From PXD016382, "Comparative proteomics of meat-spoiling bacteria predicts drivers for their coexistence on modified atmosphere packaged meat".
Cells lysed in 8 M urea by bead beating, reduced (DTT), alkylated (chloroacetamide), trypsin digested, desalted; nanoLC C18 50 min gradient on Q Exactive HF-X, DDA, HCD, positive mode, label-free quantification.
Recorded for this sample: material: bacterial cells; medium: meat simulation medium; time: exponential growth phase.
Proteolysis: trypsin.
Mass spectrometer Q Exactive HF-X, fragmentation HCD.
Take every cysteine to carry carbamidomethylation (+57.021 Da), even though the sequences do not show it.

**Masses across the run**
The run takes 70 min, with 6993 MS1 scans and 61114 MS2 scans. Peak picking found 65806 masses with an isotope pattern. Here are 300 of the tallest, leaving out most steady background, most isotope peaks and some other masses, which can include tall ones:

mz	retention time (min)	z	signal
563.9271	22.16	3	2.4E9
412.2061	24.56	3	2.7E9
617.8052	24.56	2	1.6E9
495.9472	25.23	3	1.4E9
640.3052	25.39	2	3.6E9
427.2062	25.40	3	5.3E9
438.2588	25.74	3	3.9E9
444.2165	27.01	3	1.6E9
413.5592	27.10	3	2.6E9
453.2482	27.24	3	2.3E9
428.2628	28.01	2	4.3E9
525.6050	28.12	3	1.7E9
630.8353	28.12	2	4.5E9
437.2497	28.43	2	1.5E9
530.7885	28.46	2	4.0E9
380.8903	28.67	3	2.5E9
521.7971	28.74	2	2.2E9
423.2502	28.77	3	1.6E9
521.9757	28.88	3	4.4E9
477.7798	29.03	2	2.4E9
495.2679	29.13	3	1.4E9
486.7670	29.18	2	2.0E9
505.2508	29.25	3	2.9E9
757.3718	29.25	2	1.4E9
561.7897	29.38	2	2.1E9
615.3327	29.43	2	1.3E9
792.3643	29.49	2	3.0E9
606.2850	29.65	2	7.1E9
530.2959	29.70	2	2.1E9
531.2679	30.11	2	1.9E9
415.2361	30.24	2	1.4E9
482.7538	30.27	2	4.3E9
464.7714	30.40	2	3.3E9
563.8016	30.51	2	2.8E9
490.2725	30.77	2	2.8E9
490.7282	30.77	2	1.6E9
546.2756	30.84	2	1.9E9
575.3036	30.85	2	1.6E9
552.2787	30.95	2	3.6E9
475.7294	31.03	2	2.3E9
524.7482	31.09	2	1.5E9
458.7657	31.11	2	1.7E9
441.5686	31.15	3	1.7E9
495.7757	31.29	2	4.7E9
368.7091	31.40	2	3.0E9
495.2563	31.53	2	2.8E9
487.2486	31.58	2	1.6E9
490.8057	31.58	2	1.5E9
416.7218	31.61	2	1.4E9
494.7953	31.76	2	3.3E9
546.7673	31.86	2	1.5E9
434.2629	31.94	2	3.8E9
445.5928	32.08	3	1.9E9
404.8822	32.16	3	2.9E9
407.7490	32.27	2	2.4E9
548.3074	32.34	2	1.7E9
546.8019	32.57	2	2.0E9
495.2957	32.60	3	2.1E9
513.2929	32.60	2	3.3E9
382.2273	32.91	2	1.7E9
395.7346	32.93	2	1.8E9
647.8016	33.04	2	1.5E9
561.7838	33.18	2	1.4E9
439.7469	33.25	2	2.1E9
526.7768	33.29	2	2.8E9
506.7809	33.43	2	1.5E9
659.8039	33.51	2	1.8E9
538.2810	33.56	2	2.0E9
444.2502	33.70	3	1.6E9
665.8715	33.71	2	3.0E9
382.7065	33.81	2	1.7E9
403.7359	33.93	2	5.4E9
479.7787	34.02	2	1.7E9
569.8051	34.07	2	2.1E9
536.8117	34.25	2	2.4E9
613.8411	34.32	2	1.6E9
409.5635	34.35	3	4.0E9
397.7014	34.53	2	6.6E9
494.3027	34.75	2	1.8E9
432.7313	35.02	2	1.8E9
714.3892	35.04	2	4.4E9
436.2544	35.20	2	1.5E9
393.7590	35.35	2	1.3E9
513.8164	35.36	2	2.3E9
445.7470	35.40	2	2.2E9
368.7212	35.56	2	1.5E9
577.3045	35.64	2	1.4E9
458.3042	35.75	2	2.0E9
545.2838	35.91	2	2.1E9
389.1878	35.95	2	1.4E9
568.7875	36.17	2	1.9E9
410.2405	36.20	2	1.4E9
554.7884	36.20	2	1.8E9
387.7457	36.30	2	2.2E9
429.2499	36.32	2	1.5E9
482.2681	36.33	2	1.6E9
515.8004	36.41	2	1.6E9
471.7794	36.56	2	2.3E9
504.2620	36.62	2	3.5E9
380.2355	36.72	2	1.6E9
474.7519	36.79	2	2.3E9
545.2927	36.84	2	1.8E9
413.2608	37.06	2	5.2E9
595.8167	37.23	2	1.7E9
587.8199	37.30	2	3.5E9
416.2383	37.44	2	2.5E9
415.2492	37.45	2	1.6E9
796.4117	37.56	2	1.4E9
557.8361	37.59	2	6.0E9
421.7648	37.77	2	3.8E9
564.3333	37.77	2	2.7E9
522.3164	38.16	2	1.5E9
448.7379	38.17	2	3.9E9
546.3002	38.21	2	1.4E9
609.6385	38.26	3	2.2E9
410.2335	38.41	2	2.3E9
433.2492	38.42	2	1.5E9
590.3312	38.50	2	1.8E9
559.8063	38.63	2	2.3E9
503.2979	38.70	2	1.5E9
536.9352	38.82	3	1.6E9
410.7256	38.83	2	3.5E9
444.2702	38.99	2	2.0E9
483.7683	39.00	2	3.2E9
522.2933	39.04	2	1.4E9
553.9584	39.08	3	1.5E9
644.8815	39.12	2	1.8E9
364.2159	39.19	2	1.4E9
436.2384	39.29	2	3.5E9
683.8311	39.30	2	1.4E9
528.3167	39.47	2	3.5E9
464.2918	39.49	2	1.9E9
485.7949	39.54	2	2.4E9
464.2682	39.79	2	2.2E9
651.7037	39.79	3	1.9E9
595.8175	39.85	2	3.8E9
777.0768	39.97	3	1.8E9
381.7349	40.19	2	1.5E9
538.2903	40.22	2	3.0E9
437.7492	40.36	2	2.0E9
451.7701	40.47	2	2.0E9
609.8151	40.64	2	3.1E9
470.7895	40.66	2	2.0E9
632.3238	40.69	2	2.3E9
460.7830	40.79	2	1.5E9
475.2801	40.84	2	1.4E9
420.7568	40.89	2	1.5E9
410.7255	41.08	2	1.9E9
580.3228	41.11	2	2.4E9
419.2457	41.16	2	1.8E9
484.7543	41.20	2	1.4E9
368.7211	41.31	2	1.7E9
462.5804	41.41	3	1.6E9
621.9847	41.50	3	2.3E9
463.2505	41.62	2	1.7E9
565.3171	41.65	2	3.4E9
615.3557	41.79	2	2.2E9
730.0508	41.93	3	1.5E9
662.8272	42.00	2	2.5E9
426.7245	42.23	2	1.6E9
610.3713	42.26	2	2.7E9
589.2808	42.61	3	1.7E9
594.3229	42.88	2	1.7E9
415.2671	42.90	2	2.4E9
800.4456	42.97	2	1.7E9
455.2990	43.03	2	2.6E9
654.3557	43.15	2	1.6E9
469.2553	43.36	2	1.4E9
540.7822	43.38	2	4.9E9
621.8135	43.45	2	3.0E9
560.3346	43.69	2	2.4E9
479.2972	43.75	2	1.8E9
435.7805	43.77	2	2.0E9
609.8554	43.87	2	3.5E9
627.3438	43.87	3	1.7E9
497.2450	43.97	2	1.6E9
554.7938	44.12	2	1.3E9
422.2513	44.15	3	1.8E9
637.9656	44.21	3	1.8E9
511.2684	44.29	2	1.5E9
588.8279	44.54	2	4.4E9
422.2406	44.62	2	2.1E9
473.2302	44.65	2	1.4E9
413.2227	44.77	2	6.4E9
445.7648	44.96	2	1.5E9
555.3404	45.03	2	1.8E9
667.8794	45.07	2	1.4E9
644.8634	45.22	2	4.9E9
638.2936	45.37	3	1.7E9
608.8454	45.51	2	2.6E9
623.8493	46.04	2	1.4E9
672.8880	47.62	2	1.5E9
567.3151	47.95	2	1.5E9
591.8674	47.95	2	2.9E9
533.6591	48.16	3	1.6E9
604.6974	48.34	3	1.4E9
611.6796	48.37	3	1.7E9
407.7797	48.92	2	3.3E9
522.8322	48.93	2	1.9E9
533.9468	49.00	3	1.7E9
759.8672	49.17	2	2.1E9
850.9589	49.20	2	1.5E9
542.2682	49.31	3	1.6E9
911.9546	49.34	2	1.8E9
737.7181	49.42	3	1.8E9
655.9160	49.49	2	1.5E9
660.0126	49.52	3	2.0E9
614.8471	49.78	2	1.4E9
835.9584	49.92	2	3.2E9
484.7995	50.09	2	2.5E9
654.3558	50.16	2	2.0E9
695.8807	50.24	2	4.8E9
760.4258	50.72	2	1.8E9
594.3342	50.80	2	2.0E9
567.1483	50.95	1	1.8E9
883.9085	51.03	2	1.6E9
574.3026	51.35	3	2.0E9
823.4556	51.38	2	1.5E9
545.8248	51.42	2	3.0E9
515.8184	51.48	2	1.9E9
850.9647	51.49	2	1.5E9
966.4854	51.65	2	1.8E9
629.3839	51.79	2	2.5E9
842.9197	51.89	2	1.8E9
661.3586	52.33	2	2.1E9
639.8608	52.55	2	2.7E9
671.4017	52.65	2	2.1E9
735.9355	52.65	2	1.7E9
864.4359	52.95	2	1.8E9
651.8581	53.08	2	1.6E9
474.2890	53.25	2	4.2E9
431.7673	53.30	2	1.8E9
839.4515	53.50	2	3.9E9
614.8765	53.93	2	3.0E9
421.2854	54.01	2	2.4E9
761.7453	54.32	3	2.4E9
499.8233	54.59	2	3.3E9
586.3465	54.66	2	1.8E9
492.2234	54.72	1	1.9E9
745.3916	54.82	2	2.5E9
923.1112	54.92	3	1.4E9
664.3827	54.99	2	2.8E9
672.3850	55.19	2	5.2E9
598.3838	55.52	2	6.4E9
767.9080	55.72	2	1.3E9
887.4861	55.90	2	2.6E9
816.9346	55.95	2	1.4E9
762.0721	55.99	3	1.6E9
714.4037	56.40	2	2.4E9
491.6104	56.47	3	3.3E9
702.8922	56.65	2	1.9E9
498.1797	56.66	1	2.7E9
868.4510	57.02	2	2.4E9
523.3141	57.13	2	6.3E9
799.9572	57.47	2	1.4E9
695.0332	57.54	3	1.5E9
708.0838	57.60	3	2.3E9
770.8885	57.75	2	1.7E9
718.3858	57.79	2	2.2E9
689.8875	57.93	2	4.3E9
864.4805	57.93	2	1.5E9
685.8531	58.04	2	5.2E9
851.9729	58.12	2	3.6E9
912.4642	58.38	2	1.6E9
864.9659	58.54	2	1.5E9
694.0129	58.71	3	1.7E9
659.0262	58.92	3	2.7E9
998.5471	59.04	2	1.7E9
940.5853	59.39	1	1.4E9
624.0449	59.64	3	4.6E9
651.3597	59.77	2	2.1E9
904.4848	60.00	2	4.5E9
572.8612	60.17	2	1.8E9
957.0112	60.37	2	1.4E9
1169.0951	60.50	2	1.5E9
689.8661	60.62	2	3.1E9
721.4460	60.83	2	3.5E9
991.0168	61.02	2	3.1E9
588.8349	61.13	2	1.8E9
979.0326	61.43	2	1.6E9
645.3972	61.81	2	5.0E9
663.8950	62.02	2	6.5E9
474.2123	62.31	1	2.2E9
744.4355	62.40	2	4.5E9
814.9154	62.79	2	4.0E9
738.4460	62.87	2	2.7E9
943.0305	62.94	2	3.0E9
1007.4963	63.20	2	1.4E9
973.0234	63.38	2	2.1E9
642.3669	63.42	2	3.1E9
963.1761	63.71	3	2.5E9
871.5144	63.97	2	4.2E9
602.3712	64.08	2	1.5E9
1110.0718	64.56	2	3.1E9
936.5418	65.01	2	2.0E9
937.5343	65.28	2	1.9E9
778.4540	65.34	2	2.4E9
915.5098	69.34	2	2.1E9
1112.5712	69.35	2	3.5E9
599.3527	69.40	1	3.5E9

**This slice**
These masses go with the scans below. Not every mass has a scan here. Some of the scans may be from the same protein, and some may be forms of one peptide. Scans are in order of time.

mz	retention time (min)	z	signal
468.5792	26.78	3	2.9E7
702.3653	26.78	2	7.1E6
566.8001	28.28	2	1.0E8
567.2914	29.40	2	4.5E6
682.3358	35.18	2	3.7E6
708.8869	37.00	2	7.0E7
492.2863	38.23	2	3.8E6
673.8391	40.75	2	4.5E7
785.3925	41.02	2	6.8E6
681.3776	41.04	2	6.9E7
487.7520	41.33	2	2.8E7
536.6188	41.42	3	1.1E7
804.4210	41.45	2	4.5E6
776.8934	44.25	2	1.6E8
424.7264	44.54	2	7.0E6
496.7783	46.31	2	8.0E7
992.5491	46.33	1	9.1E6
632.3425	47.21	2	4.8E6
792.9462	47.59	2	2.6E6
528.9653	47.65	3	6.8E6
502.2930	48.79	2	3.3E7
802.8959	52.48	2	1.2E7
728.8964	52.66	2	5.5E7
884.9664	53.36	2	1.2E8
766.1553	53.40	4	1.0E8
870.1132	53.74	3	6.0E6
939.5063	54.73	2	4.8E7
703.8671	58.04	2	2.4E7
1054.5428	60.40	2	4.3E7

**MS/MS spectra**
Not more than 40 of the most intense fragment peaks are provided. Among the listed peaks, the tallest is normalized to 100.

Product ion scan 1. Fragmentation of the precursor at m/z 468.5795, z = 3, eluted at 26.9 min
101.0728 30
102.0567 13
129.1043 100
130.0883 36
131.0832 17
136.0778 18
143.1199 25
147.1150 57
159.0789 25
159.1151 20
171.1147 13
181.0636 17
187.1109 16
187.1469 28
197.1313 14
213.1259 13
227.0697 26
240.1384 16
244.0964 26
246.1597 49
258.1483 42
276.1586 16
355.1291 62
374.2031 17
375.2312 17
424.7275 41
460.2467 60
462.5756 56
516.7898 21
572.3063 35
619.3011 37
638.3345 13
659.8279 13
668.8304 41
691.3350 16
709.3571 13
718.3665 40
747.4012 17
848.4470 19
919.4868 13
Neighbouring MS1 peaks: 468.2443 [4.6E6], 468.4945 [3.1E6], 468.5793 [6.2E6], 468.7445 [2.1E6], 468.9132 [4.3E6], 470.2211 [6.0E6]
Potential peptides:
1. QDQLATKEDVEK, confident, 99%
From: DUF1002 domain-containing protein (MX635_12655, A0AAW8RGM7)
Explained peaks: {"y(1)": 147.1150, "y(2)": 276.1586, "y(3)": 375.2312, "y(5)": 619.3011, "y(6)": 747.4012, "y(6)++": 374.2031, "y(7)": 848.4470, "y(7)++": 424.7275, "y(8)": 919.4868, "y(8)++": 460.2467, "y(9)++": 516.7898, "y(11)++": 638.3345, "b(2)": 244.0964, "y(1)-H2O": 129.1043, "y(1)-NH3": 130.0883, "y(2)-H2O": 258.1483, "y(10)-NH3++": 572.3063, "b(2)-NH3": 227.0697, "b(3)-NH3": 355.1291, "a(1)": 101.0728, "prec-H2O+++": 462.5756, "imm(E)": 102.0567}

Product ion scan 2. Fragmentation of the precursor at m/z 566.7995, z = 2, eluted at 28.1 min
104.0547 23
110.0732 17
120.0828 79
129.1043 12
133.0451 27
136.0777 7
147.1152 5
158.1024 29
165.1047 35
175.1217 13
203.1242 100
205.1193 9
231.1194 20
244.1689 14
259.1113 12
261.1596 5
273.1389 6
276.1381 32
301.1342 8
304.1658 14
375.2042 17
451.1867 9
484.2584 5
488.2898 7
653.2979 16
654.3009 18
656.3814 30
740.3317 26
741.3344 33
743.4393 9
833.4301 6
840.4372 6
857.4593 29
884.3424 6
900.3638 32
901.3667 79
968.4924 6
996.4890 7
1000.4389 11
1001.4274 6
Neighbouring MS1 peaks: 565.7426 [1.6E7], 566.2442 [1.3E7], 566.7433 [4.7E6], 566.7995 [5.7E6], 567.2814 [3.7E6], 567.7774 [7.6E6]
Potential peptides:
1. FQNSPAINNK, confident, 99%
From: DUF1002 domain-containing protein (MX635_12655, A0AAW8RGM7)
Explained peaks: {"y(1)": 147.1152, "y(2)": 261.1596, "y(3)": 375.2042, "y(4)": 488.2898, "y(6)": 656.3814, "y(8)": 857.4593, "b(2)": 276.1381, "y(1)-H2O": 129.1043, "y(8)-NH3": 840.4372, "y(9)-NH3": 968.4924, "y(9)-H2O++": 484.2584, "b(2)-NH3": 259.1113, "imm(F)": 120.0828}

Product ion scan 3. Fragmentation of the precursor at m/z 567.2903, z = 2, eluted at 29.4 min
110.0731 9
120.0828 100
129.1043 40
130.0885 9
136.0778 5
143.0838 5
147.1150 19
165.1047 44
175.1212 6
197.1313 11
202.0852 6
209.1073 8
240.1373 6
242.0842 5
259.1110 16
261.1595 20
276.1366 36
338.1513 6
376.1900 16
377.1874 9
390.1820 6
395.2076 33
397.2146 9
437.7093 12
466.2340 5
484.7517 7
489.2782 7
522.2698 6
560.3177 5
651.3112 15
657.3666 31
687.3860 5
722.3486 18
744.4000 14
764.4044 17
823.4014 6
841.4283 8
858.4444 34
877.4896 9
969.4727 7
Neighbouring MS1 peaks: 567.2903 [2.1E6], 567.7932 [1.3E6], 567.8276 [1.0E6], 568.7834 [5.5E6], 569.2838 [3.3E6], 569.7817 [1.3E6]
Against scan 2, the neutral mass is about 0.98 Da heavier. Recurring here: that scan's b(2), y(1) and y(2). Moved by the same mass: scan 2's y(3) to 376.1900, y(4) to 489.2782, y(6) to 657.3666, y(8) to 858.4444.
Potential peptides:
1. FQNSPAIN[+0.9840]NK, fairly confident, 95%
From: DUF1002 domain-containing protein (MX635_12655, A0AAW8RGM7)
Explained peaks: {"y(1)": 147.1150, "y(2)": 261.1595, "y(3)": 376.1900, "y(4)": 489.2782, "y(5)": 560.3177, "y(6)": 657.3666, "y(7)": 744.4000, "y(8)": 858.4444, "b(2)": 276.1366, "b(3)": 390.1820, "y(1)-H2O": 129.1043, "y(1)-NH3": 130.0885, "y(9)-NH3": 969.4727, "y(9)-H2O++": 484.7517, "b(2)-NH3": 259.1110, "int NS": 202.0852, "int PAIN[+0.9840]": 397.2146, "imm(F)": 120.0828}

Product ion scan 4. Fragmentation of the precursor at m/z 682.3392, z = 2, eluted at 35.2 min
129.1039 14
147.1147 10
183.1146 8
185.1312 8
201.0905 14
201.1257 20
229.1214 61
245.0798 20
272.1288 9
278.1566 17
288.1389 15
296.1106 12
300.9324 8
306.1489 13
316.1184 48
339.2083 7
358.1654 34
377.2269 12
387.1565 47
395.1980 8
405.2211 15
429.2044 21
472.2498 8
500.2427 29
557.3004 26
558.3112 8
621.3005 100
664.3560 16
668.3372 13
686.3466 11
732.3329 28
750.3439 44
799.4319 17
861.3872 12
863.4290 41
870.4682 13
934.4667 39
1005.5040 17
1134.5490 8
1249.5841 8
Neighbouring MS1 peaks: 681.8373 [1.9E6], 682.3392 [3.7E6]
Potential peptides:
1. IDEAAIEPEM[+15.9949]TK picked at isotope +1, confident, 99%
From: Replication initiation control protein YabA (yabA, A0A2R8A3D8)
Explained peaks: {"y(1)": 147.1147, "y(3)": 395.1980, "y(5)": 621.3005, "y(6)": 750.3439, "y(7)": 863.4290, "y(8)": 934.4667, "y(9)": 1005.5040, "y(10)": 1134.5490, "y(11)": 1249.5841, "b(2)": 229.1214, "b(3)": 358.1654, "b(4)": 429.2044, "b(5)": 500.2427, "y(1)-H2O": 129.1039, "y(5)-CH4SO": 557.3004, "y(6)-CH4SO": 686.3466, "y(6)-H2O": 732.3329, "y(7)-CH4SO": 799.4319, "y(8)-CH4SO": 870.4682, "a(2)": 201.1257, "a(5)": 472.2498, "int AI": 185.1312, "int EA": 201.0905, "int DE": 245.0798, "int EAA": 272.1288, "int DEA": 316.1184, "int DEAA": 387.1565}

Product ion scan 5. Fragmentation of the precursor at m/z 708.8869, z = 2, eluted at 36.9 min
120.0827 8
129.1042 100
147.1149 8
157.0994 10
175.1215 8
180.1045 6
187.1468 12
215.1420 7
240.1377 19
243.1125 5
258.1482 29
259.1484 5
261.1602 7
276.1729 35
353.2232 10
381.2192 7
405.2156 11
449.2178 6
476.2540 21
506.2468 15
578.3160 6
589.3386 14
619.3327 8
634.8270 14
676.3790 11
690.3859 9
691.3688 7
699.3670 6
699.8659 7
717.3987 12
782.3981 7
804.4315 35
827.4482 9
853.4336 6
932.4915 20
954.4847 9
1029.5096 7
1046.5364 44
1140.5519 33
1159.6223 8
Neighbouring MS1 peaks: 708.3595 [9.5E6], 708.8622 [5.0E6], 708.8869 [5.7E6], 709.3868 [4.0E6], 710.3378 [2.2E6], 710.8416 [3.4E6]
Potential peptides:
1. GVTLNQSQIAETR, confident, 99%
From: DUF1002 domain-containing protein (MX635_12655, A0AAW8RGM7)
Explained peaks: {"y(1)": 175.1215, "y(2)": 276.1729, "y(3)": 405.2156, "y(4)": 476.2540, "y(5)": 589.3386, "y(6)": 717.3987, "y(7)": 804.4315, "y(8)": 932.4915, "y(9)": 1046.5364, "y(10)": 1159.6223, "b(2)": 157.0994, "b(3)": 258.1482, "y(9)-NH3": 1029.5096, "b(3)-H2O": 240.1377, "b(4)-H2O": 353.2232, "a(2)": 129.1042, "int TL-CO": 187.1468, "int TL": 215.1420, "int NQ": 243.1125}
Another precursor seems to contribute: FKGETAYLGGMNK (2+, m/z 708.36): y(1) 147.1149, y(2) 261.1602, y(5) 506.2468, y(6) 619.3327, y(7) 782.3981, y(8) 853.4336, y(9) 954.4847, y(11) 1140.5519

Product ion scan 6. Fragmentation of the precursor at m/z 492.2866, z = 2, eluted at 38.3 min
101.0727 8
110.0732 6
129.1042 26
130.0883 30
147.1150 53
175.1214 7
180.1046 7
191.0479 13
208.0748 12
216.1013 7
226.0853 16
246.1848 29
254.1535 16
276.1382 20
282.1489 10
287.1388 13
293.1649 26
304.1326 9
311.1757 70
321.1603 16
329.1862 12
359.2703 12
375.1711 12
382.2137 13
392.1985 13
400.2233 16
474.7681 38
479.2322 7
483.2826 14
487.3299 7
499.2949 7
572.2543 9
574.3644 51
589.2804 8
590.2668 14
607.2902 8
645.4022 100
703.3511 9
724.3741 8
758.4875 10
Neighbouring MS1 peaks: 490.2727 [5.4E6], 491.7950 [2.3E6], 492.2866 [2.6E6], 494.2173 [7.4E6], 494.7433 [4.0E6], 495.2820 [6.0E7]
Potential peptides:
1. GQ[-17.0265]GIASQLVK, leaning, 70%
From: N-acetyltransferase (CKN69_00025, A0A2R7ZX64), if the peptide is right
Explained peaks: {"y(1)": 147.1150, "y(2)": 246.1848, "y(3)": 359.2703, "y(4)": 487.3299, "y(5)": 574.3644, "y(6)": 645.4022, "y(7)": 758.4875, "b(3)": 226.0853, "y(1)-H2O": 129.1042, "y(1)-NH3": 130.0883, "b(3)-H2O": 208.0748, "b(4)-H2O": 321.1603, "b(5)-H2O": 392.1985, "b(6)-H2O": 479.2322, "b(7)-H2O": 607.2902, "prec-H2O++": 483.2826, "int SQ": 216.1013, "int Q[-17.0265]GI": 282.1489, "int ASQ": 287.1388, "int SQL-H2O": 311.1757, "int SQL": 329.1862, "int IASQ": 400.2233, "imm(Q)": 101.0727}

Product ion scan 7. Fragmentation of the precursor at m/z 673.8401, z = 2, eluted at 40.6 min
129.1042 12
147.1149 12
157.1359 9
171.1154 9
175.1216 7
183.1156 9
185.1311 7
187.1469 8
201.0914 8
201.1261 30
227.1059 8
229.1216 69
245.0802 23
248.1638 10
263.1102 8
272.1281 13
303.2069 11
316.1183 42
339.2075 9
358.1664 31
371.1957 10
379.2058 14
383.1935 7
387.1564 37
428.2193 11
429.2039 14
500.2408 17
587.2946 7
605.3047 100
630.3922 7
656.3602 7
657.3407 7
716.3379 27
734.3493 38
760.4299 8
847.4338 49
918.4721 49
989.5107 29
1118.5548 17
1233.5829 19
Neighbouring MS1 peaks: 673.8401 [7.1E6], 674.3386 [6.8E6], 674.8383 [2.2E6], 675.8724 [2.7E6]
Potential peptides:
1. IDEAAIEPEMTK, confident, 99%
From: Replication initiation control protein YabA (yabA, A0A2R8A3D8)
Explained peaks: {"y(1)": 147.1149, "y(2)": 248.1638, "y(3)": 379.2058, "y(5)": 605.3047, "y(6)": 734.3493, "y(7)": 847.4338, "y(8)": 918.4721, "y(9)": 989.5107, "y(10)": 1118.5548, "y(11)": 1233.5829, "b(2)": 229.1216, "b(3)": 358.1664, "b(4)": 429.2039, "b(5)": 500.2408, "y(1)-H2O": 129.1042, "y(5)-H2O": 587.2946, "y(6)-H2O": 716.3379, "a(2)": 201.1261, "int AI-CO": 157.1359, "int AI": 185.1311, "int EA": 201.0914, "int EP": 227.1059, "int DE": 245.0802, "int EAA": 272.1281, "int DEA": 316.1183, "int DEAA": 387.1564}

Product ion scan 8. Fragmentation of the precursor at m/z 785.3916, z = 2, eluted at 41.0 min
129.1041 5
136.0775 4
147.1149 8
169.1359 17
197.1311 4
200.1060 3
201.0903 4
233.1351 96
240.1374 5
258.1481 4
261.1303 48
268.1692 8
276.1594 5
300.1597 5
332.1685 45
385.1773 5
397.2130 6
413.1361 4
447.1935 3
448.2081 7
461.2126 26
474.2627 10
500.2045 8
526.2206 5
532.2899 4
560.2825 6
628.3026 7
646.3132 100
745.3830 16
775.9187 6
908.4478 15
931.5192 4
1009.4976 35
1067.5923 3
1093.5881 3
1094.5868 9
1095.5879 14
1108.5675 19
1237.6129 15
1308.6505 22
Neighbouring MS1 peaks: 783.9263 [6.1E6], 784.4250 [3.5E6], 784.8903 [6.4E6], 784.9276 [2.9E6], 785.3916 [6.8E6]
Potential peptides:
1. M[+15.9949]IAEVTYVPTGEDK picked at isotope +1, fairly confident, 95%
From: N-acetyltransferase (CKN69_00025, A0A2R7ZX64)
Explained peaks: {"y(1)": 147.1149, "y(4)": 448.2081, "y(6)": 646.3132, "y(7)": 745.3830, "y(8)": 908.4478, "y(9)": 1009.4976, "y(10)": 1108.5675, "y(11)": 1237.6129, "y(12)": 1308.6505, "b(2)": 261.1303, "b(3)": 332.1685, "b(4)": 461.2126, "b(5)": 560.2825, "y(1)-H2O": 129.1041, "y(6)-H2O": 628.3026, "b(2)-CH4SO": 197.1311, "b(3)-CH4SO": 268.1692, "b(4)-CH4SO": 397.2130, "a(2)": 233.1351, "a(5)": 532.2899, "int AE": 201.0903, "int AEV": 300.1597, "int PTGE": 385.1773, "int PTGED": 500.2045, "imm(Y)": 136.0775}

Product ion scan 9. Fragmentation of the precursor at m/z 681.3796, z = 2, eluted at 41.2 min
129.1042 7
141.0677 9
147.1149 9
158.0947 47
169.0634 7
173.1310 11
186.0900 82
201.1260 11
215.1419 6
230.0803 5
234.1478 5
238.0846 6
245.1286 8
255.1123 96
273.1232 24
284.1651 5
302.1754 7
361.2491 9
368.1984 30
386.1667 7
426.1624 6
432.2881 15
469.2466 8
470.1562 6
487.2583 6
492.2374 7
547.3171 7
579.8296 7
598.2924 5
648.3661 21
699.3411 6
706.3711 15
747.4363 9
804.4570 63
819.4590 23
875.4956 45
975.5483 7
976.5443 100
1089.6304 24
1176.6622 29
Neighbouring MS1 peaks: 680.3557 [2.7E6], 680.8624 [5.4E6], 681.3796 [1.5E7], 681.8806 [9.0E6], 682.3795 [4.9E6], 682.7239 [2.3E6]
Potential peptides:
1. NASITAGVTDATIK, confident, 99%
From: DUF1002 domain-containing protein (MX635_12655, A0AAW8RGM7)
Explained peaks: {"y(1)": 147.1149, "y(3)": 361.2491, "y(4)": 432.2881, "y(5)": 547.3171, "y(6)": 648.3661, "y(7)": 747.4363, "y(8)": 804.4570, "y(9)": 875.4956, "y(10)": 976.5443, "y(11)": 1089.6304, "y(12)": 1176.6622, "b(2)": 186.0900, "b(3)": 273.1232, "b(5)": 487.2583, "y(1)-H2O": 129.1042, "y(12)-H2O++": 579.8296, "b(2)-NH3": 169.0634, "b(3)-H2O": 255.1123, "b(4)-H2O": 368.1984, "b(5)-H2O": 469.2466, "b(7)-NH3": 598.2924, "a(2)": 158.0947, "a(3)": 245.1286, "int SI-CO": 173.1310, "int SI": 201.1260, "int IT": 215.1419, "int SIT-H2O": 284.1651, "int SIT": 302.1754}

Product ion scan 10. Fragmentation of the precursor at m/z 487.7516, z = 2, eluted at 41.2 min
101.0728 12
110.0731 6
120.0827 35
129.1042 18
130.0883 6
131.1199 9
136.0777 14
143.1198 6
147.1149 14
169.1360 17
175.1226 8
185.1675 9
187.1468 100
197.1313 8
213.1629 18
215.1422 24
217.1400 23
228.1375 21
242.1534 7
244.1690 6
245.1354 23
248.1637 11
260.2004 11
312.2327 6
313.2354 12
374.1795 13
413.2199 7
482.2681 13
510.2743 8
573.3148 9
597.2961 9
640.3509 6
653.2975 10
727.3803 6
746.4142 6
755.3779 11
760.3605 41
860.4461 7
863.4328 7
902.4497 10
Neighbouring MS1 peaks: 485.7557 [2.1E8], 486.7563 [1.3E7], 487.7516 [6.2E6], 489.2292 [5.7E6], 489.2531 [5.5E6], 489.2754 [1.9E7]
Potential peptides:
1. TLYDSFTK, confident, 99%
From: Replication initiation control protein YabA (yabA, A0A2R8A3D8)
Explained peaks: {"y(1)": 147.1149, "y(2)": 248.1637, "y(4)": 482.2681, "y(5)": 597.2961, "y(6)": 760.3605, "b(2)": 215.1422, "y(1)-H2O": 129.1042, "y(1)-NH3": 130.0883, "b(2)-H2O": 197.1313, "a(2)": 187.1468, "imm(F)": 120.0827, "imm(Y)": 136.0777}

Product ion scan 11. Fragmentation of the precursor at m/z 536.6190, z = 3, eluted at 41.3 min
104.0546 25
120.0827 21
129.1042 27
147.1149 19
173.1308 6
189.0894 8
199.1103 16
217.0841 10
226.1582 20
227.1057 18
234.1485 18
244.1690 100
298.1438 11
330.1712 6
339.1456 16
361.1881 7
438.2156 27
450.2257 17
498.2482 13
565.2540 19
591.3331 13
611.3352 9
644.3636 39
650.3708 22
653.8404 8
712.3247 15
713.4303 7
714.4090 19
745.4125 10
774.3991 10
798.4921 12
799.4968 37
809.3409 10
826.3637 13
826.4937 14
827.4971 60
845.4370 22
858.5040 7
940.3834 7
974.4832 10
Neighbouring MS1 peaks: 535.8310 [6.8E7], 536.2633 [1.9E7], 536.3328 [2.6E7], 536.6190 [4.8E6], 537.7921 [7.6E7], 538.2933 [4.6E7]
Potential peptides:
1. TSINETWGKPAFTR, tentative, 60%
From: DUF1002 domain-containing protein (MX635_12655, A0AAW8RGM7), if the peptide is right
Explained peaks: {"y(5)": 591.3331, "y(11)++": 653.8404, "b(2)": 189.0894, "imm(F)": 120.0827}

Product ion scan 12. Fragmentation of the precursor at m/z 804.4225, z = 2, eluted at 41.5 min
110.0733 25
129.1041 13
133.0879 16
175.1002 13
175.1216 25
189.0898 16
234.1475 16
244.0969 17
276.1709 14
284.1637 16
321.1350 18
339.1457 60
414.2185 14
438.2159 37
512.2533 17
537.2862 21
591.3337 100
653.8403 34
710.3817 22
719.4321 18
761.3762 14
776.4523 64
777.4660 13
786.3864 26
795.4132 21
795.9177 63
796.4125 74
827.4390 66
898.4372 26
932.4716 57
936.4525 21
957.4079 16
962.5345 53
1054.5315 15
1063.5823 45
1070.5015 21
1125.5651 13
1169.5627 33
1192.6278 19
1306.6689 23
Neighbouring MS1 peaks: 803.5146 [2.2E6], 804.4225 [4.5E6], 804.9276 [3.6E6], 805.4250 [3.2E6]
Potential peptides:
1. TSINETWGKPAFTR, confident, 99%
From: DUF1002 domain-containing protein (MX635_12655, A0AAW8RGM7)
Explained peaks: {"y(1)": 175.1216, "y(2)": 276.1709, "y(5)": 591.3337, "y(6)": 719.4321, "y(7)": 776.4523, "y(8)": 962.5345, "y(9)": 1063.5823, "y(10)": 1192.6278, "y(11)": 1306.6689, "y(11)++": 653.8403, "y(12)++": 710.3817, "b(2)": 189.0898, "b(3)-H2O": 284.1637, "prec-H2O++": 795.4132, "prec-NH3++": 795.9177, "prec-NH3++ isotope": 796.4125}

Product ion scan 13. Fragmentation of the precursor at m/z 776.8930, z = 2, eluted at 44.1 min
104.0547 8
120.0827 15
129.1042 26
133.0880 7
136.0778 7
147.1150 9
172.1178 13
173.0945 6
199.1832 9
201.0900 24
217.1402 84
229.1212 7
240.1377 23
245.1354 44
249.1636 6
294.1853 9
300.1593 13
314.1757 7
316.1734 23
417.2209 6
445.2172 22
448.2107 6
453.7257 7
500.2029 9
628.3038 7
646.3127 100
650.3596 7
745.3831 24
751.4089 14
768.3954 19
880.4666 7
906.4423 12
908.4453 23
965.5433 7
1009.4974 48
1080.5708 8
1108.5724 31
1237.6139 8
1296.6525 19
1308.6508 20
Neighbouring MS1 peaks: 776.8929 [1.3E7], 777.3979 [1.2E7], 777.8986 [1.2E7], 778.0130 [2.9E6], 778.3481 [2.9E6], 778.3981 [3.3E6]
Potential peptides:
1. MIAEVTYVPTGEDK, confident, 99%
From: N-acetyltransferase (CKN69_00025, A0A2R7ZX64)
Explained peaks: {"y(1)": 147.1150, "y(4)": 448.2107, "y(6)": 646.3127, "y(7)": 745.3831, "y(8)": 908.4453, "y(9)": 1009.4974, "y(10)": 1108.5724, "y(11)": 1237.6139, "y(12)": 1308.6508, "b(2)": 245.1354, "b(3)": 316.1734, "b(4)": 445.2172, "y(1)-H2O": 129.1042, "y(6)-H2O": 628.3038, "a(2)": 217.1402, "a(4)": 417.2209, "int AE-CO": 173.0945, "int AE": 201.0900, "int EV": 229.1212, "int AEV": 300.1593, "int IAE": 314.1757, "int PTGED": 500.2029, "imm(M)": 104.0547, "imm(Y)": 136.0778}

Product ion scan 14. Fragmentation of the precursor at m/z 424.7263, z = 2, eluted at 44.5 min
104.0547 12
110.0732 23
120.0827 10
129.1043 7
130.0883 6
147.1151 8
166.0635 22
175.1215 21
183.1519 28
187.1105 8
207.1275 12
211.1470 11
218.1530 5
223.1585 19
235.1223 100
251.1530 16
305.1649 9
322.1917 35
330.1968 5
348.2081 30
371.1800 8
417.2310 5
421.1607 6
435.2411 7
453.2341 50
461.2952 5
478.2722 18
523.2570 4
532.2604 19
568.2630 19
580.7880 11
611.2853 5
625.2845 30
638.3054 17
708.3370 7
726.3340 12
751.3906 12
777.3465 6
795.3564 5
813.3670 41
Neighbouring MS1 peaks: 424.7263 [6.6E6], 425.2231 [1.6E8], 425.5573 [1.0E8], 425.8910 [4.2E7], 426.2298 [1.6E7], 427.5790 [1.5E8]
Potential peptides:
1. PLCPYAK, confident, 98%
From: N-acetyltransferase (CKN69_00025, A0A2R7ZX64)
Explained peaks: {"y(1)": 147.1151, "y(2)": 218.1530, "y(4)": 478.2722, "y(5)": 638.3054, "y(6)": 751.3906, "b(2)": 211.1470, "b(3)": 371.1800, "y(1)-H2O": 129.1043, "y(1)-NH3": 130.0883, "a(2)": 183.1519}

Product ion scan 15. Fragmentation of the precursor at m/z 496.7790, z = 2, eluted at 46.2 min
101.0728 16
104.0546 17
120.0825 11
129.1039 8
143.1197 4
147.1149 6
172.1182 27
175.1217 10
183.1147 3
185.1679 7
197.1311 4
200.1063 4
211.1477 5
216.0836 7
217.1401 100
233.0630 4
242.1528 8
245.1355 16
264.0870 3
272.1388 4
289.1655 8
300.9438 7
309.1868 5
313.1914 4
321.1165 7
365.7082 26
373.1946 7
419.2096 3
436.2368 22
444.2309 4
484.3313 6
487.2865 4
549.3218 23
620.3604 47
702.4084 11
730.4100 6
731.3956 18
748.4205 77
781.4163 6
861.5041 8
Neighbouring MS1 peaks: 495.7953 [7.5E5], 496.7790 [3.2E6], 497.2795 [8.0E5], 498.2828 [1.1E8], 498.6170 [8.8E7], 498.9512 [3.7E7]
Potential peptides:
1. MIQALFNR, confident, 99%
From: Ribosomal processing cysteine protease Prp (CKN69_11540, A0A2R8A1M4)
Explained peaks: {"y(1)": 175.1217, "y(2)": 289.1655, "y(3)": 436.2368, "y(4)": 549.3218, "y(5)": 620.3604, "y(6)": 748.4205, "y(7)": 861.5041, "b(2)": 245.1355, "b(3)": 373.1946, "b(4)": 444.2309, "y(2)-NH3": 272.1388, "y(3)-NH3": 419.2096, "y(6)-NH3": 731.3956, "a(2)": 217.1401, "int QA": 200.1063, "int IQ": 242.1528, "int IQA": 313.1914, "imm(Q)": 101.0728, "imm(M)": 104.0546, "imm(F)": 120.0825}

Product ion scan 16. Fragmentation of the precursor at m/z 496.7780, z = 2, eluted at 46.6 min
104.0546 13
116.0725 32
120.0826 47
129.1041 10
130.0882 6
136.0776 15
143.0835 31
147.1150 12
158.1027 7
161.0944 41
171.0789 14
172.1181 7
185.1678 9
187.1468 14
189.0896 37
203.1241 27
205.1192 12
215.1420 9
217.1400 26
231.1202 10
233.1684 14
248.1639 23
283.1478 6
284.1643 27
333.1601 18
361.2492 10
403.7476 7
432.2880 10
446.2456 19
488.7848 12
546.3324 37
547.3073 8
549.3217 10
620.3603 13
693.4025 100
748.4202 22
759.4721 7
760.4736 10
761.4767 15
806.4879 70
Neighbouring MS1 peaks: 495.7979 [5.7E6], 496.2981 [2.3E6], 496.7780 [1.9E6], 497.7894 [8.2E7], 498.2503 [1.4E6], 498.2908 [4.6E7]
The same precursor as scan 15 and at about the same time. Recurring here: that scan's y(4), y(5) and y(6).
Potential peptides:
1. MIQALFNR, fairly confident, 90%
From: Ribosomal processing cysteine protease Prp (CKN69_11540, A0A2R8A1M4)
Explained peaks: {"y(4)": 549.3217, "y(5)": 620.3603, "y(6)": 748.4202, "a(2)": 217.1400, "imm(M)": 104.0546, "imm(F)": 120.0826}

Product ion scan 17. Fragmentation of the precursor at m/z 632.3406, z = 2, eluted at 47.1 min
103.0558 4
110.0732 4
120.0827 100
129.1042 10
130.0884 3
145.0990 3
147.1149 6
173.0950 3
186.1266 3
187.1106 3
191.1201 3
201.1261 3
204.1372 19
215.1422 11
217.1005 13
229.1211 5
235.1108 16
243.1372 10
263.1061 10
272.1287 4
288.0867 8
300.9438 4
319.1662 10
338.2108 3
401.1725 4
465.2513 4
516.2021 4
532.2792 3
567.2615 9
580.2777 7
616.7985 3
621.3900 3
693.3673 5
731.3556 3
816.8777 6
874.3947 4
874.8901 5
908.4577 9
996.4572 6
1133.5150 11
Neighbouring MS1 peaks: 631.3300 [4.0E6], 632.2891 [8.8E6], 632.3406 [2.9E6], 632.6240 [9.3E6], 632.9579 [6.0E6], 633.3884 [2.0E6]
Potential peptides:
1. ELISQLN[+0.9840]NFGK, fairly confident, 95%
From: DUF1002 domain-containing protein (MX635_12655, A0AAW8RGM7)
Explained peaks: {"y(1)": 147.1149, "y(2)": 204.1372, "y(4)": 465.2513, "y(5)": 580.2777, "y(6)": 693.3673, "y(8)": 908.4577, "b(2)": 243.1372, "y(1)-H2O": 129.1042, "y(1)-NH3": 130.0884, "y(2)-H2O": 186.1266, "y(2)-NH3": 187.1106, "b(3)-H2O": 338.2108, "a(2)": 215.1422, "int IS": 201.1261, "int LN[+0.9840]": 229.1211, "imm(F)": 120.0827}

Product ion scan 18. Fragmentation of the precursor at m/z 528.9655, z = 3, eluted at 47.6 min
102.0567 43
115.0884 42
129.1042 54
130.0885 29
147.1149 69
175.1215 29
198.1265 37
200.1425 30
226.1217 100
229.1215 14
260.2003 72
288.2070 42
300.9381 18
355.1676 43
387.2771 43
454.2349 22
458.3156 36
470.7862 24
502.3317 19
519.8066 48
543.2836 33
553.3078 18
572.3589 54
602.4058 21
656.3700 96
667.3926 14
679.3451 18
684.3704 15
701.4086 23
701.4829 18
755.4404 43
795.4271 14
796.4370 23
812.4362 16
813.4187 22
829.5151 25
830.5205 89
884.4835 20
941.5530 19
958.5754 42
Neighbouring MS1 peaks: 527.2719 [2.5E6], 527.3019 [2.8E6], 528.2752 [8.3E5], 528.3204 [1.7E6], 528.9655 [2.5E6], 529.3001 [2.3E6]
Potential peptides:
1. KGVEELVEENAVLR, confident, 99%
From: Replication initiation control protein YabA (yabA, A0A2R8A3D8)
Explained peaks: {"y(1)": 175.1215, "y(2)": 288.2070, "y(3)": 387.2771, "y(4)": 458.3156, "y(5)": 572.3589, "y(6)": 701.4086, "b(5)": 543.2836, "b(6)": 656.3700, "b(7)": 755.4404, "b(8)": 884.4835, "y(6)-NH3": 684.3704, "y(7)-H2O": 812.4362, "y(7)-NH3": 813.4187, "imm(E)": 102.0567}

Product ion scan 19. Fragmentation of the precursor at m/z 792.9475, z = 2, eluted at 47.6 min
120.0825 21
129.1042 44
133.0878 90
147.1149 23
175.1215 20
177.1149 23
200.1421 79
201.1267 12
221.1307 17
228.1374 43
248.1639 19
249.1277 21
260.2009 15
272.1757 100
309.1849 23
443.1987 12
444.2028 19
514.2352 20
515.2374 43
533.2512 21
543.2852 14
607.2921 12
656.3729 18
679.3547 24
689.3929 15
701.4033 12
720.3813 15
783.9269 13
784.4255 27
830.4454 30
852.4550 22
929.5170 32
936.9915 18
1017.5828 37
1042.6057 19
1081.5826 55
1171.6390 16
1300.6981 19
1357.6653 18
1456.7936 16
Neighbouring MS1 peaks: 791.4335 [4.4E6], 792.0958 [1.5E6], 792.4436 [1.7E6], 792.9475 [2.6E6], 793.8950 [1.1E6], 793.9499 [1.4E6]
Same neutral mass as scan 18, at another charge and at about the same time. The peaks in common include scan 18's b(5), b(6), y(1) and y(6).
Potential peptides:
1. KGVEELVEENAVLR, confident, 99%
From: Replication initiation control protein YabA (yabA, A0A2R8A3D8)
Explained peaks: {"y(1)": 175.1215, "y(6)": 701.4033, "y(7)": 830.4454, "y(8)": 929.5170, "y(9)": 1042.6057, "y(10)": 1171.6390, "y(11)": 1300.6981, "y(13)": 1456.7936, "b(5)": 543.2852, "b(6)": 656.3729, "y(13)-NH3++": 720.3813, "prec-NH3++": 784.4255}

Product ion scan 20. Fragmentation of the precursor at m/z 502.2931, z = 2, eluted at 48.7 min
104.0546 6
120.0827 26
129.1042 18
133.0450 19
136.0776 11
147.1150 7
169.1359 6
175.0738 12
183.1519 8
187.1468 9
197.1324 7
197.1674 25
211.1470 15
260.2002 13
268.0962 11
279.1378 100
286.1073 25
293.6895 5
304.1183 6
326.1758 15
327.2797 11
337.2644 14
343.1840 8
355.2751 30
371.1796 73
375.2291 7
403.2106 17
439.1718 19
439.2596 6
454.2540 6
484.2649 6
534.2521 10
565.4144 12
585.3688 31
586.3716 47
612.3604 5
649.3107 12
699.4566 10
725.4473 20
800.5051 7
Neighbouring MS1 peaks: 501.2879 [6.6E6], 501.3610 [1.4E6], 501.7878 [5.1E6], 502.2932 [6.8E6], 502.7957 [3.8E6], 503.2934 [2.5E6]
Potential peptides: unidentified

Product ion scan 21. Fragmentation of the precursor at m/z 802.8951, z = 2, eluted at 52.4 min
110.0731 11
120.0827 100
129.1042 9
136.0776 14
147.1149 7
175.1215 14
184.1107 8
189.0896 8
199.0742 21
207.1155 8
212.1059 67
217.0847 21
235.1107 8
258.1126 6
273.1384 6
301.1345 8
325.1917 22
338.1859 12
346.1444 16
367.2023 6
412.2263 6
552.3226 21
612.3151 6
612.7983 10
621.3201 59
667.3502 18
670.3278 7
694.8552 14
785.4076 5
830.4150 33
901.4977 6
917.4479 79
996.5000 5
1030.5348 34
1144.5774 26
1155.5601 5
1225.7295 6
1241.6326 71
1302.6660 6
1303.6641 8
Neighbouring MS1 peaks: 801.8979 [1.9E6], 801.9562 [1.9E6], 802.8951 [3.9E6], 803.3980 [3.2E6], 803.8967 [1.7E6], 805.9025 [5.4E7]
Potential peptides:
1. ESFPNLSYDTIYR, confident, 99%
From: Transcriptional repressor (CKN69_09705, A0A2R8A000)
Explained peaks: {"y(1)": 175.1215, "y(2)": 338.1859, "y(4)": 552.3226, "y(5)": 667.3502, "y(6)": 830.4150, "y(7)": 917.4479, "y(8)": 1030.5348, "y(9)": 1144.5774, "y(10)": 1241.6326, "y(10)++": 621.3201, "y(11)++": 694.8552, "b(2)": 217.0847, "y(10)-H2O++": 612.3151, "b(2)-H2O": 199.0742, "b(3)-H2O": 346.1444, "b(6)-H2O": 670.3278, "a(2)": 189.0896, "int PN-CO": 184.1107, "int SF-CO": 207.1155, "int PN": 212.1059, "int SF": 235.1107, "int PNL": 325.1917, "int PNLS": 412.2263, "imm(F)": 120.0827, "imm(Y)": 136.0776}

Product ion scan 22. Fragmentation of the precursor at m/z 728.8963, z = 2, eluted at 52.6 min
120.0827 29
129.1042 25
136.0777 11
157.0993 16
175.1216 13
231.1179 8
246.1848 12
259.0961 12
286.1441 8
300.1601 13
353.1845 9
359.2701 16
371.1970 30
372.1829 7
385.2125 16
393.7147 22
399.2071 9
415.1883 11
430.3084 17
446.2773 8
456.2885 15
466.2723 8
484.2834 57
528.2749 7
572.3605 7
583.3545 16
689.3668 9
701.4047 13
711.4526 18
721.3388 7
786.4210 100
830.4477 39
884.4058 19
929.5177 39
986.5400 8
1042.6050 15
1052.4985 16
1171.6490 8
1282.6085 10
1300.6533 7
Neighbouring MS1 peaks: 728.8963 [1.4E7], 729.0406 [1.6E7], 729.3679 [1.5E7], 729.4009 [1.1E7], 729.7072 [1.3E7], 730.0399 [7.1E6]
Relative to scan 18, this peptide measures about 128.10 Da lighter. Shared peaks include scan 18's y(1), y(5) and y(6). Shifted by that mass: that scan's b(5) to 415.1883 (b(4) here), b(6) to 528.2749 (b(5) here).
Potential peptides:
1. GVEELVEENAVLR, confident, 99%
From: Replication initiation control protein YabA (yabA, A0A2R8A3D8)
Explained peaks: {"y(1)": 175.1216, "y(5)": 572.3605, "y(6)": 701.4047, "y(7)": 830.4477, "y(8)": 929.5177, "y(9)": 1042.6050, "y(10)": 1171.6490, "b(2)": 157.0993, "b(3)": 286.1441, "b(4)": 415.1883, "b(5)": 528.2749, "b(10)-H2O": 1052.4985, "a(2)": 129.1042, "int EEL": 372.1829}
Another precursor seems to contribute: KAYGWDYPAFTVPNEVATR (3+, m/z 729.04): y(4) 446.2773, y(6) 689.3668, b(6) 721.3388, y(7) 786.4210, b(7) 884.4058, y(9) 986.5400

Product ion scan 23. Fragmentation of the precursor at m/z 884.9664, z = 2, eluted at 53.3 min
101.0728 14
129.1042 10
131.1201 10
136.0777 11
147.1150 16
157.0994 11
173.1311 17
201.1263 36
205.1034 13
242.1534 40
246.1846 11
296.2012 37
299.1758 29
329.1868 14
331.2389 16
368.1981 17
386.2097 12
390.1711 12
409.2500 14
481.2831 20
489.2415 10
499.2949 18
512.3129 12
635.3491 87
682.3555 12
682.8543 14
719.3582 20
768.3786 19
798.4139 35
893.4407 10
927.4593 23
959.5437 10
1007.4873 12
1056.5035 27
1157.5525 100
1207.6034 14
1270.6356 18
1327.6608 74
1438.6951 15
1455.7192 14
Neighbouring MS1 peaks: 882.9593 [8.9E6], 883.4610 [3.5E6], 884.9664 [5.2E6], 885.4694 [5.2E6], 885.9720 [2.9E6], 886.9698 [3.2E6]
Potential peptides:
1. LSIQGITEEYPEYVK, confident, 99%
From: Ribosomal processing cysteine protease Prp (CKN69_11540, A0A2R8A1M4)
Explained peaks: {"y(1)": 147.1150, "y(2)": 246.1846, "y(3)": 409.2500, "y(5)": 635.3491, "y(6)": 798.4139, "y(7)": 927.4593, "y(8)": 1056.5035, "y(9)": 1157.5525, "y(10)": 1270.6356, "y(11)": 1327.6608, "y(12)": 1455.7192, "b(2)": 201.1263, "b(5)": 499.2949, "y(1)-H2O": 129.1042, "y(12)-NH3": 1438.6951, "y(12)-H2O++": 719.3582, "b(3)-H2O": 296.2012, "b(5)-H2O": 481.2831, "a(2)": 173.1311, "int IQ": 242.1534, "int IQG": 299.1758, "int SIQ": 329.1868, "int SIQG": 386.2097, "int EYP": 390.1711, "int PEYV": 489.2415, "imm(Q)": 101.0728, "imm(Y)": 136.0777}

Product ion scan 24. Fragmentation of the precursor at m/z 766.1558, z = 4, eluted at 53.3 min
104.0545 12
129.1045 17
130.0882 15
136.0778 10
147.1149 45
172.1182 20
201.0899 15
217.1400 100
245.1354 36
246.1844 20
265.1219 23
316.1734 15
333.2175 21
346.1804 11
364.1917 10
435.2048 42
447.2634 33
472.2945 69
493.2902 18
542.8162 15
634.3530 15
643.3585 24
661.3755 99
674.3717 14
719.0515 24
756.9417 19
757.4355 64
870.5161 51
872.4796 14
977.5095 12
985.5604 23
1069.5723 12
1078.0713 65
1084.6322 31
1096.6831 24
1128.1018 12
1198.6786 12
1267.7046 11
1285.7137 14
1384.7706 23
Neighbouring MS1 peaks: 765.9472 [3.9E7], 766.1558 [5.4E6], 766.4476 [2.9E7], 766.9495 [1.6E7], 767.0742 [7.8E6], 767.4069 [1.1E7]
Potential peptides:
1. MIAEVTYVPTGEDKVILDHTYVDPSLR, tentative, 60%
From: N-acetyltransferase (CKN69_00025, A0A2R7ZX64), if the peptide is right
Explained peaks: {"y(4)": 472.2945, "y(19)++": 1078.0713, "y(19)+++": 719.0515, "b(2)": 245.1354, "b(3)": 316.1734, "a(2)": 217.1400, "int VTY-H2O": 346.1804, "int VTY": 364.1917, "imm(M)": 104.0545, "imm(Y)": 136.0778}
Another precursor seems to contribute: RYDLIPNLVNSVK (2+, m/z 765.95): y(1) 147.1149, y(2) 246.1844, y(3) 333.2175, b(3) 435.2048, y(4) 447.2634, b(5) 661.3755, y(8) 870.5161, b(7) 872.4796, b(8) 985.5604, b(9) 1084.6322, y(10) 1096.6831, b(10) 1198.6786, b(11) 1285.7137, b(12) 1384.7706

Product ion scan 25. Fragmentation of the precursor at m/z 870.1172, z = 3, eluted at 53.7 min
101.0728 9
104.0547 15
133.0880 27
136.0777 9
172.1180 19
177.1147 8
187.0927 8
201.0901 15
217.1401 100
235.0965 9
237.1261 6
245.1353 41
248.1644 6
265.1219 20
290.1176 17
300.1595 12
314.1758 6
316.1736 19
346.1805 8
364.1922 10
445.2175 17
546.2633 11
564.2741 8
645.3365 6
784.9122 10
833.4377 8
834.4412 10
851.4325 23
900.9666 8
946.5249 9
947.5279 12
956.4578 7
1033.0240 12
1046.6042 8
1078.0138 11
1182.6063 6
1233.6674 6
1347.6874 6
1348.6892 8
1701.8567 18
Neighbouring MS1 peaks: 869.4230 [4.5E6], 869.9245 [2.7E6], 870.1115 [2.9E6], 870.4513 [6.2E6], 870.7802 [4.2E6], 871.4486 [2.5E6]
Relative to scan 13, this peptide measures about 1055.56 Da heavier. Recurring here: scan 13's b(2), b(3) and b(4). Moved by the same mass: scan 13's y(6) to 1701.8567 (y(15) here).
Potential peptides:
1. MIAEVTYVPTGEDKVILDHTYVD, fairly confident, 90%
From: N-acetyltransferase (CKN69_00025, A0A2R7ZX64)
Explained peaks: {"y(15)": 1701.8567, "y(15)++": 851.4325, "y(16)++": 900.9666, "y(18)++": 1033.0240, "y(21)++": 1182.6063, "b(2)": 245.1353, "b(3)": 316.1736, "b(4)": 445.2175, "b(6)": 645.3365, "a(2)": 217.1401, "int AE": 201.0901, "int TY-CO": 237.1261, "int TY": 265.1219, "int AEV": 300.1595, "int IAE": 314.1758, "int VTY-H2O": 346.1805, "int VTY": 364.1922, "imm(M)": 104.0547, "imm(Y)": 136.0777}

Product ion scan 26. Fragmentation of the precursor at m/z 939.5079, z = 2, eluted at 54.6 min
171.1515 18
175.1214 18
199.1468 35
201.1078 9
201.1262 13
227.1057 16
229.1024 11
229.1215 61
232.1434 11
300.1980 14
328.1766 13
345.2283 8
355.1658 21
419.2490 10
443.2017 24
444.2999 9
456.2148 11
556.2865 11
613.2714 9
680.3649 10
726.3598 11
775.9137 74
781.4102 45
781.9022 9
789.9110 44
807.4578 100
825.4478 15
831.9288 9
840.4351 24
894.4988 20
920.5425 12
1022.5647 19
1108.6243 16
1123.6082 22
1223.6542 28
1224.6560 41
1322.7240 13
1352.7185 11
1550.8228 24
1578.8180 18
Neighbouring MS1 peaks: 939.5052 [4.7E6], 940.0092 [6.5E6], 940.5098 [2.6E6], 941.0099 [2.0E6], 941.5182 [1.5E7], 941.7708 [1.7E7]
Potential peptides:
1. VVTPEQTTQITNFMIR, confident, 99%
From: DUF1002 domain-containing protein (MX635_12655, A0AAW8RGM7)
Explained peaks: {"y(1)": 175.1214, "y(3)": 419.2490, "y(5)": 680.3649, "y(6)": 781.4102, "y(7)": 894.4988, "y(8)": 1022.5647, "y(9)": 1123.6082, "y(10)": 1224.6560, "y(11)": 1352.7185, "y(13)": 1578.8180, "y(13)++": 789.9110, "y(14)++": 840.4351, "b(2)": 199.1468, "b(3)": 300.1980, "y(14)-NH3++": 831.9288, "a(2)": 171.1515, "int PEQ": 355.1658, "int TPEQ": 456.2148}

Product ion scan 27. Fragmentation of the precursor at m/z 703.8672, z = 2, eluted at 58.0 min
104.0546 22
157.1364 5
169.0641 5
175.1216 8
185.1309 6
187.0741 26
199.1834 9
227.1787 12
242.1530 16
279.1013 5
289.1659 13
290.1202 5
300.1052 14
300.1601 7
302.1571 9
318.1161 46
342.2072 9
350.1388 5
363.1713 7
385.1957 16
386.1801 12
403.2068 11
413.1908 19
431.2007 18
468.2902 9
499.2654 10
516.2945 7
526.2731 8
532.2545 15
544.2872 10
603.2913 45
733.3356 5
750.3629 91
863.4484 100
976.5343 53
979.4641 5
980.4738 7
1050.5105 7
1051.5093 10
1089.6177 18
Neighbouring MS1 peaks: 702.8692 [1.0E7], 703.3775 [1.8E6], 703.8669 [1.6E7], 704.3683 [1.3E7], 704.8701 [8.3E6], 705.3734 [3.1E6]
Potential peptides:
1. EGMLLLFANENR, confident, 99%
From: Transcriptional repressor (CKN69_09705, A0A2R8A000)
Explained peaks: {"y(1)": 175.1216, "y(2)": 289.1659, "y(4)": 532.2545, "y(5)": 603.2913, "y(6)": 750.3629, "y(7)": 863.4484, "y(8)": 976.5343, "y(9)": 1089.6177, "b(2)": 187.0741, "b(3)": 318.1161, "b(4)": 431.2007, "b(5)": 544.2872, "y(6)-NH3": 733.3356, "b(2)-H2O": 169.0641, "b(3)-H2O": 300.1052, "b(4)-H2O": 413.1908, "b(5)-H2O": 526.2731, "a(3)": 290.1202, "a(4)": 403.2068, "a(5)": 516.2945, "int LL-CO": 199.1834, "int LL": 227.1787, "int GML": 302.1571, "imm(M)": 104.0546}

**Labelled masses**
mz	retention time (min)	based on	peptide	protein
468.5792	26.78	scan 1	QDQLATKEDVEK	DUF1002 domain-containing protein (A0AAW8RGM7)
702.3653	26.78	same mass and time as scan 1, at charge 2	QDQLATKEDVEK	DUF1002 domain-containing protein (A0AAW8RGM7)
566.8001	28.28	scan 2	FQNSPAINNK	DUF1002 domain-containing protein (A0AAW8RGM7)
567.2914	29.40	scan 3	FQNSPAIN[+0.9840]NK	DUF1002 domain-containing protein (A0AAW8RGM7)
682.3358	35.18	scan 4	IDEAAIEPEM[+15.9949]TK picked at isotope +1	yabA
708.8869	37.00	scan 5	GVTLNQSQIAETR	DUF1002 domain-containing protein (A0AAW8RGM7)
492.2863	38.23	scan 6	GQ[-17.0265]GIASQLVK (uncertain)	N-acetyltransferase (A0A2R7ZX64), if the peptide is right
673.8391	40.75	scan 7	IDEAAIEPEMTK	yabA
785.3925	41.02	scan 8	M[+15.9949]IAEVTYVPTGEDK picked at isotope +1	N-acetyltransferase (A0A2R7ZX64)
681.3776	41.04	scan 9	NASITAGVTDATIK	DUF1002 domain-containing protein (A0AAW8RGM7)
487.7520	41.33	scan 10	TLYDSFTK	yabA
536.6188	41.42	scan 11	TSINETWGKPAFTR (uncertain)	DUF1002 domain-containing protein (A0AAW8RGM7), if the peptide is right
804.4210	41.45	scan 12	TSINETWGKPAFTR	DUF1002 domain-containing protein (A0AAW8RGM7)
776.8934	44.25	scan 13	MIAEVTYVPTGEDK	N-acetyltransferase (A0A2R7ZX64)
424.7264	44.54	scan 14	PLCPYAK	N-acetyltransferase (A0A2R7ZX64)
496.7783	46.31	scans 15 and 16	MIQALFNR	Ribosomal processing cysteine protease Prp (A0A2R8A1M4)
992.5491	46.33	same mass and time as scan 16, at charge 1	MIQALFNR	Ribosomal processing cysteine protease Prp (A0A2R8A1M4)
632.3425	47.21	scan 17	ELISQLN[+0.9840]NFGK	DUF1002 domain-containing protein (A0AAW8RGM7)
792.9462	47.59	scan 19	KGVEELVEENAVLR	yabA
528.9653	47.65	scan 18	KGVEELVEENAVLR	yabA
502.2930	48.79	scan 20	no label	-
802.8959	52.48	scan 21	ESFPNLSYDTIYR	Transcriptional repressor (A0A2R8A000)
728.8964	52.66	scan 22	GVEELVEENAVLR	yabA
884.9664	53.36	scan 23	LSIQGITEEYPEYVK	Ribosomal processing cysteine protease Prp (A0A2R8A1M4)
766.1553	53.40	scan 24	MIAEVTYVPTGEDKVILDHTYVDPSLR (uncertain)	N-acetyltransferase (A0A2R7ZX64), if the peptide is right
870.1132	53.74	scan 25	MIAEVTYVPTGEDKVILDHTYVD	N-acetyltransferase (A0A2R7ZX64)
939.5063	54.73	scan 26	VVTPEQTTQITNFMIR	DUF1002 domain-containing protein (A0AAW8RGM7)
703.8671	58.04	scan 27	EGMLLLFANENR	Transcriptional repressor (A0A2R8A000)
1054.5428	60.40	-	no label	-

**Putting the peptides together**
- Scans 1, 2, 3, 5, 9, 12, 17 and 26: 7 peptides of DUF1002 domain-containing protein (MX635_12655, A0AAW8RGM7). These scans cover residues 30-56, 126-139, 217-228 and 242-278 of its 323 residues. Scan 11 may belong here too.
- Scans 4, 7, 10, 18, 19 and 22: 4 peptides of Replication initiation control protein YabA (yabA, A0A2R8A3D8). These scans cover residues 5-12, 29-42 and 61-72 of its 114 residues.
- Scans 8, 13, 14 and 25: 3 peptides of N-acetyltransferase (CKN69_00025, A0A2R7ZX64). These scans cover residues 19-41 and 70-76 of its 90 residues. Scans 6 and 24 may belong here too.
- Scans 15, 16 and 23: 2 peptides of Ribosomal processing cysteine protease Prp (CKN69_11540, A0A2R8A1M4). These scans cover residues 1-8 and 94-108 of its 110 residues.
- Scans 21 and 27: 2 peptides of Transcriptional repressor (CKN69_09705, A0A2R8A000). These scans cover residues 25-36 and 49-61 of its 141 residues.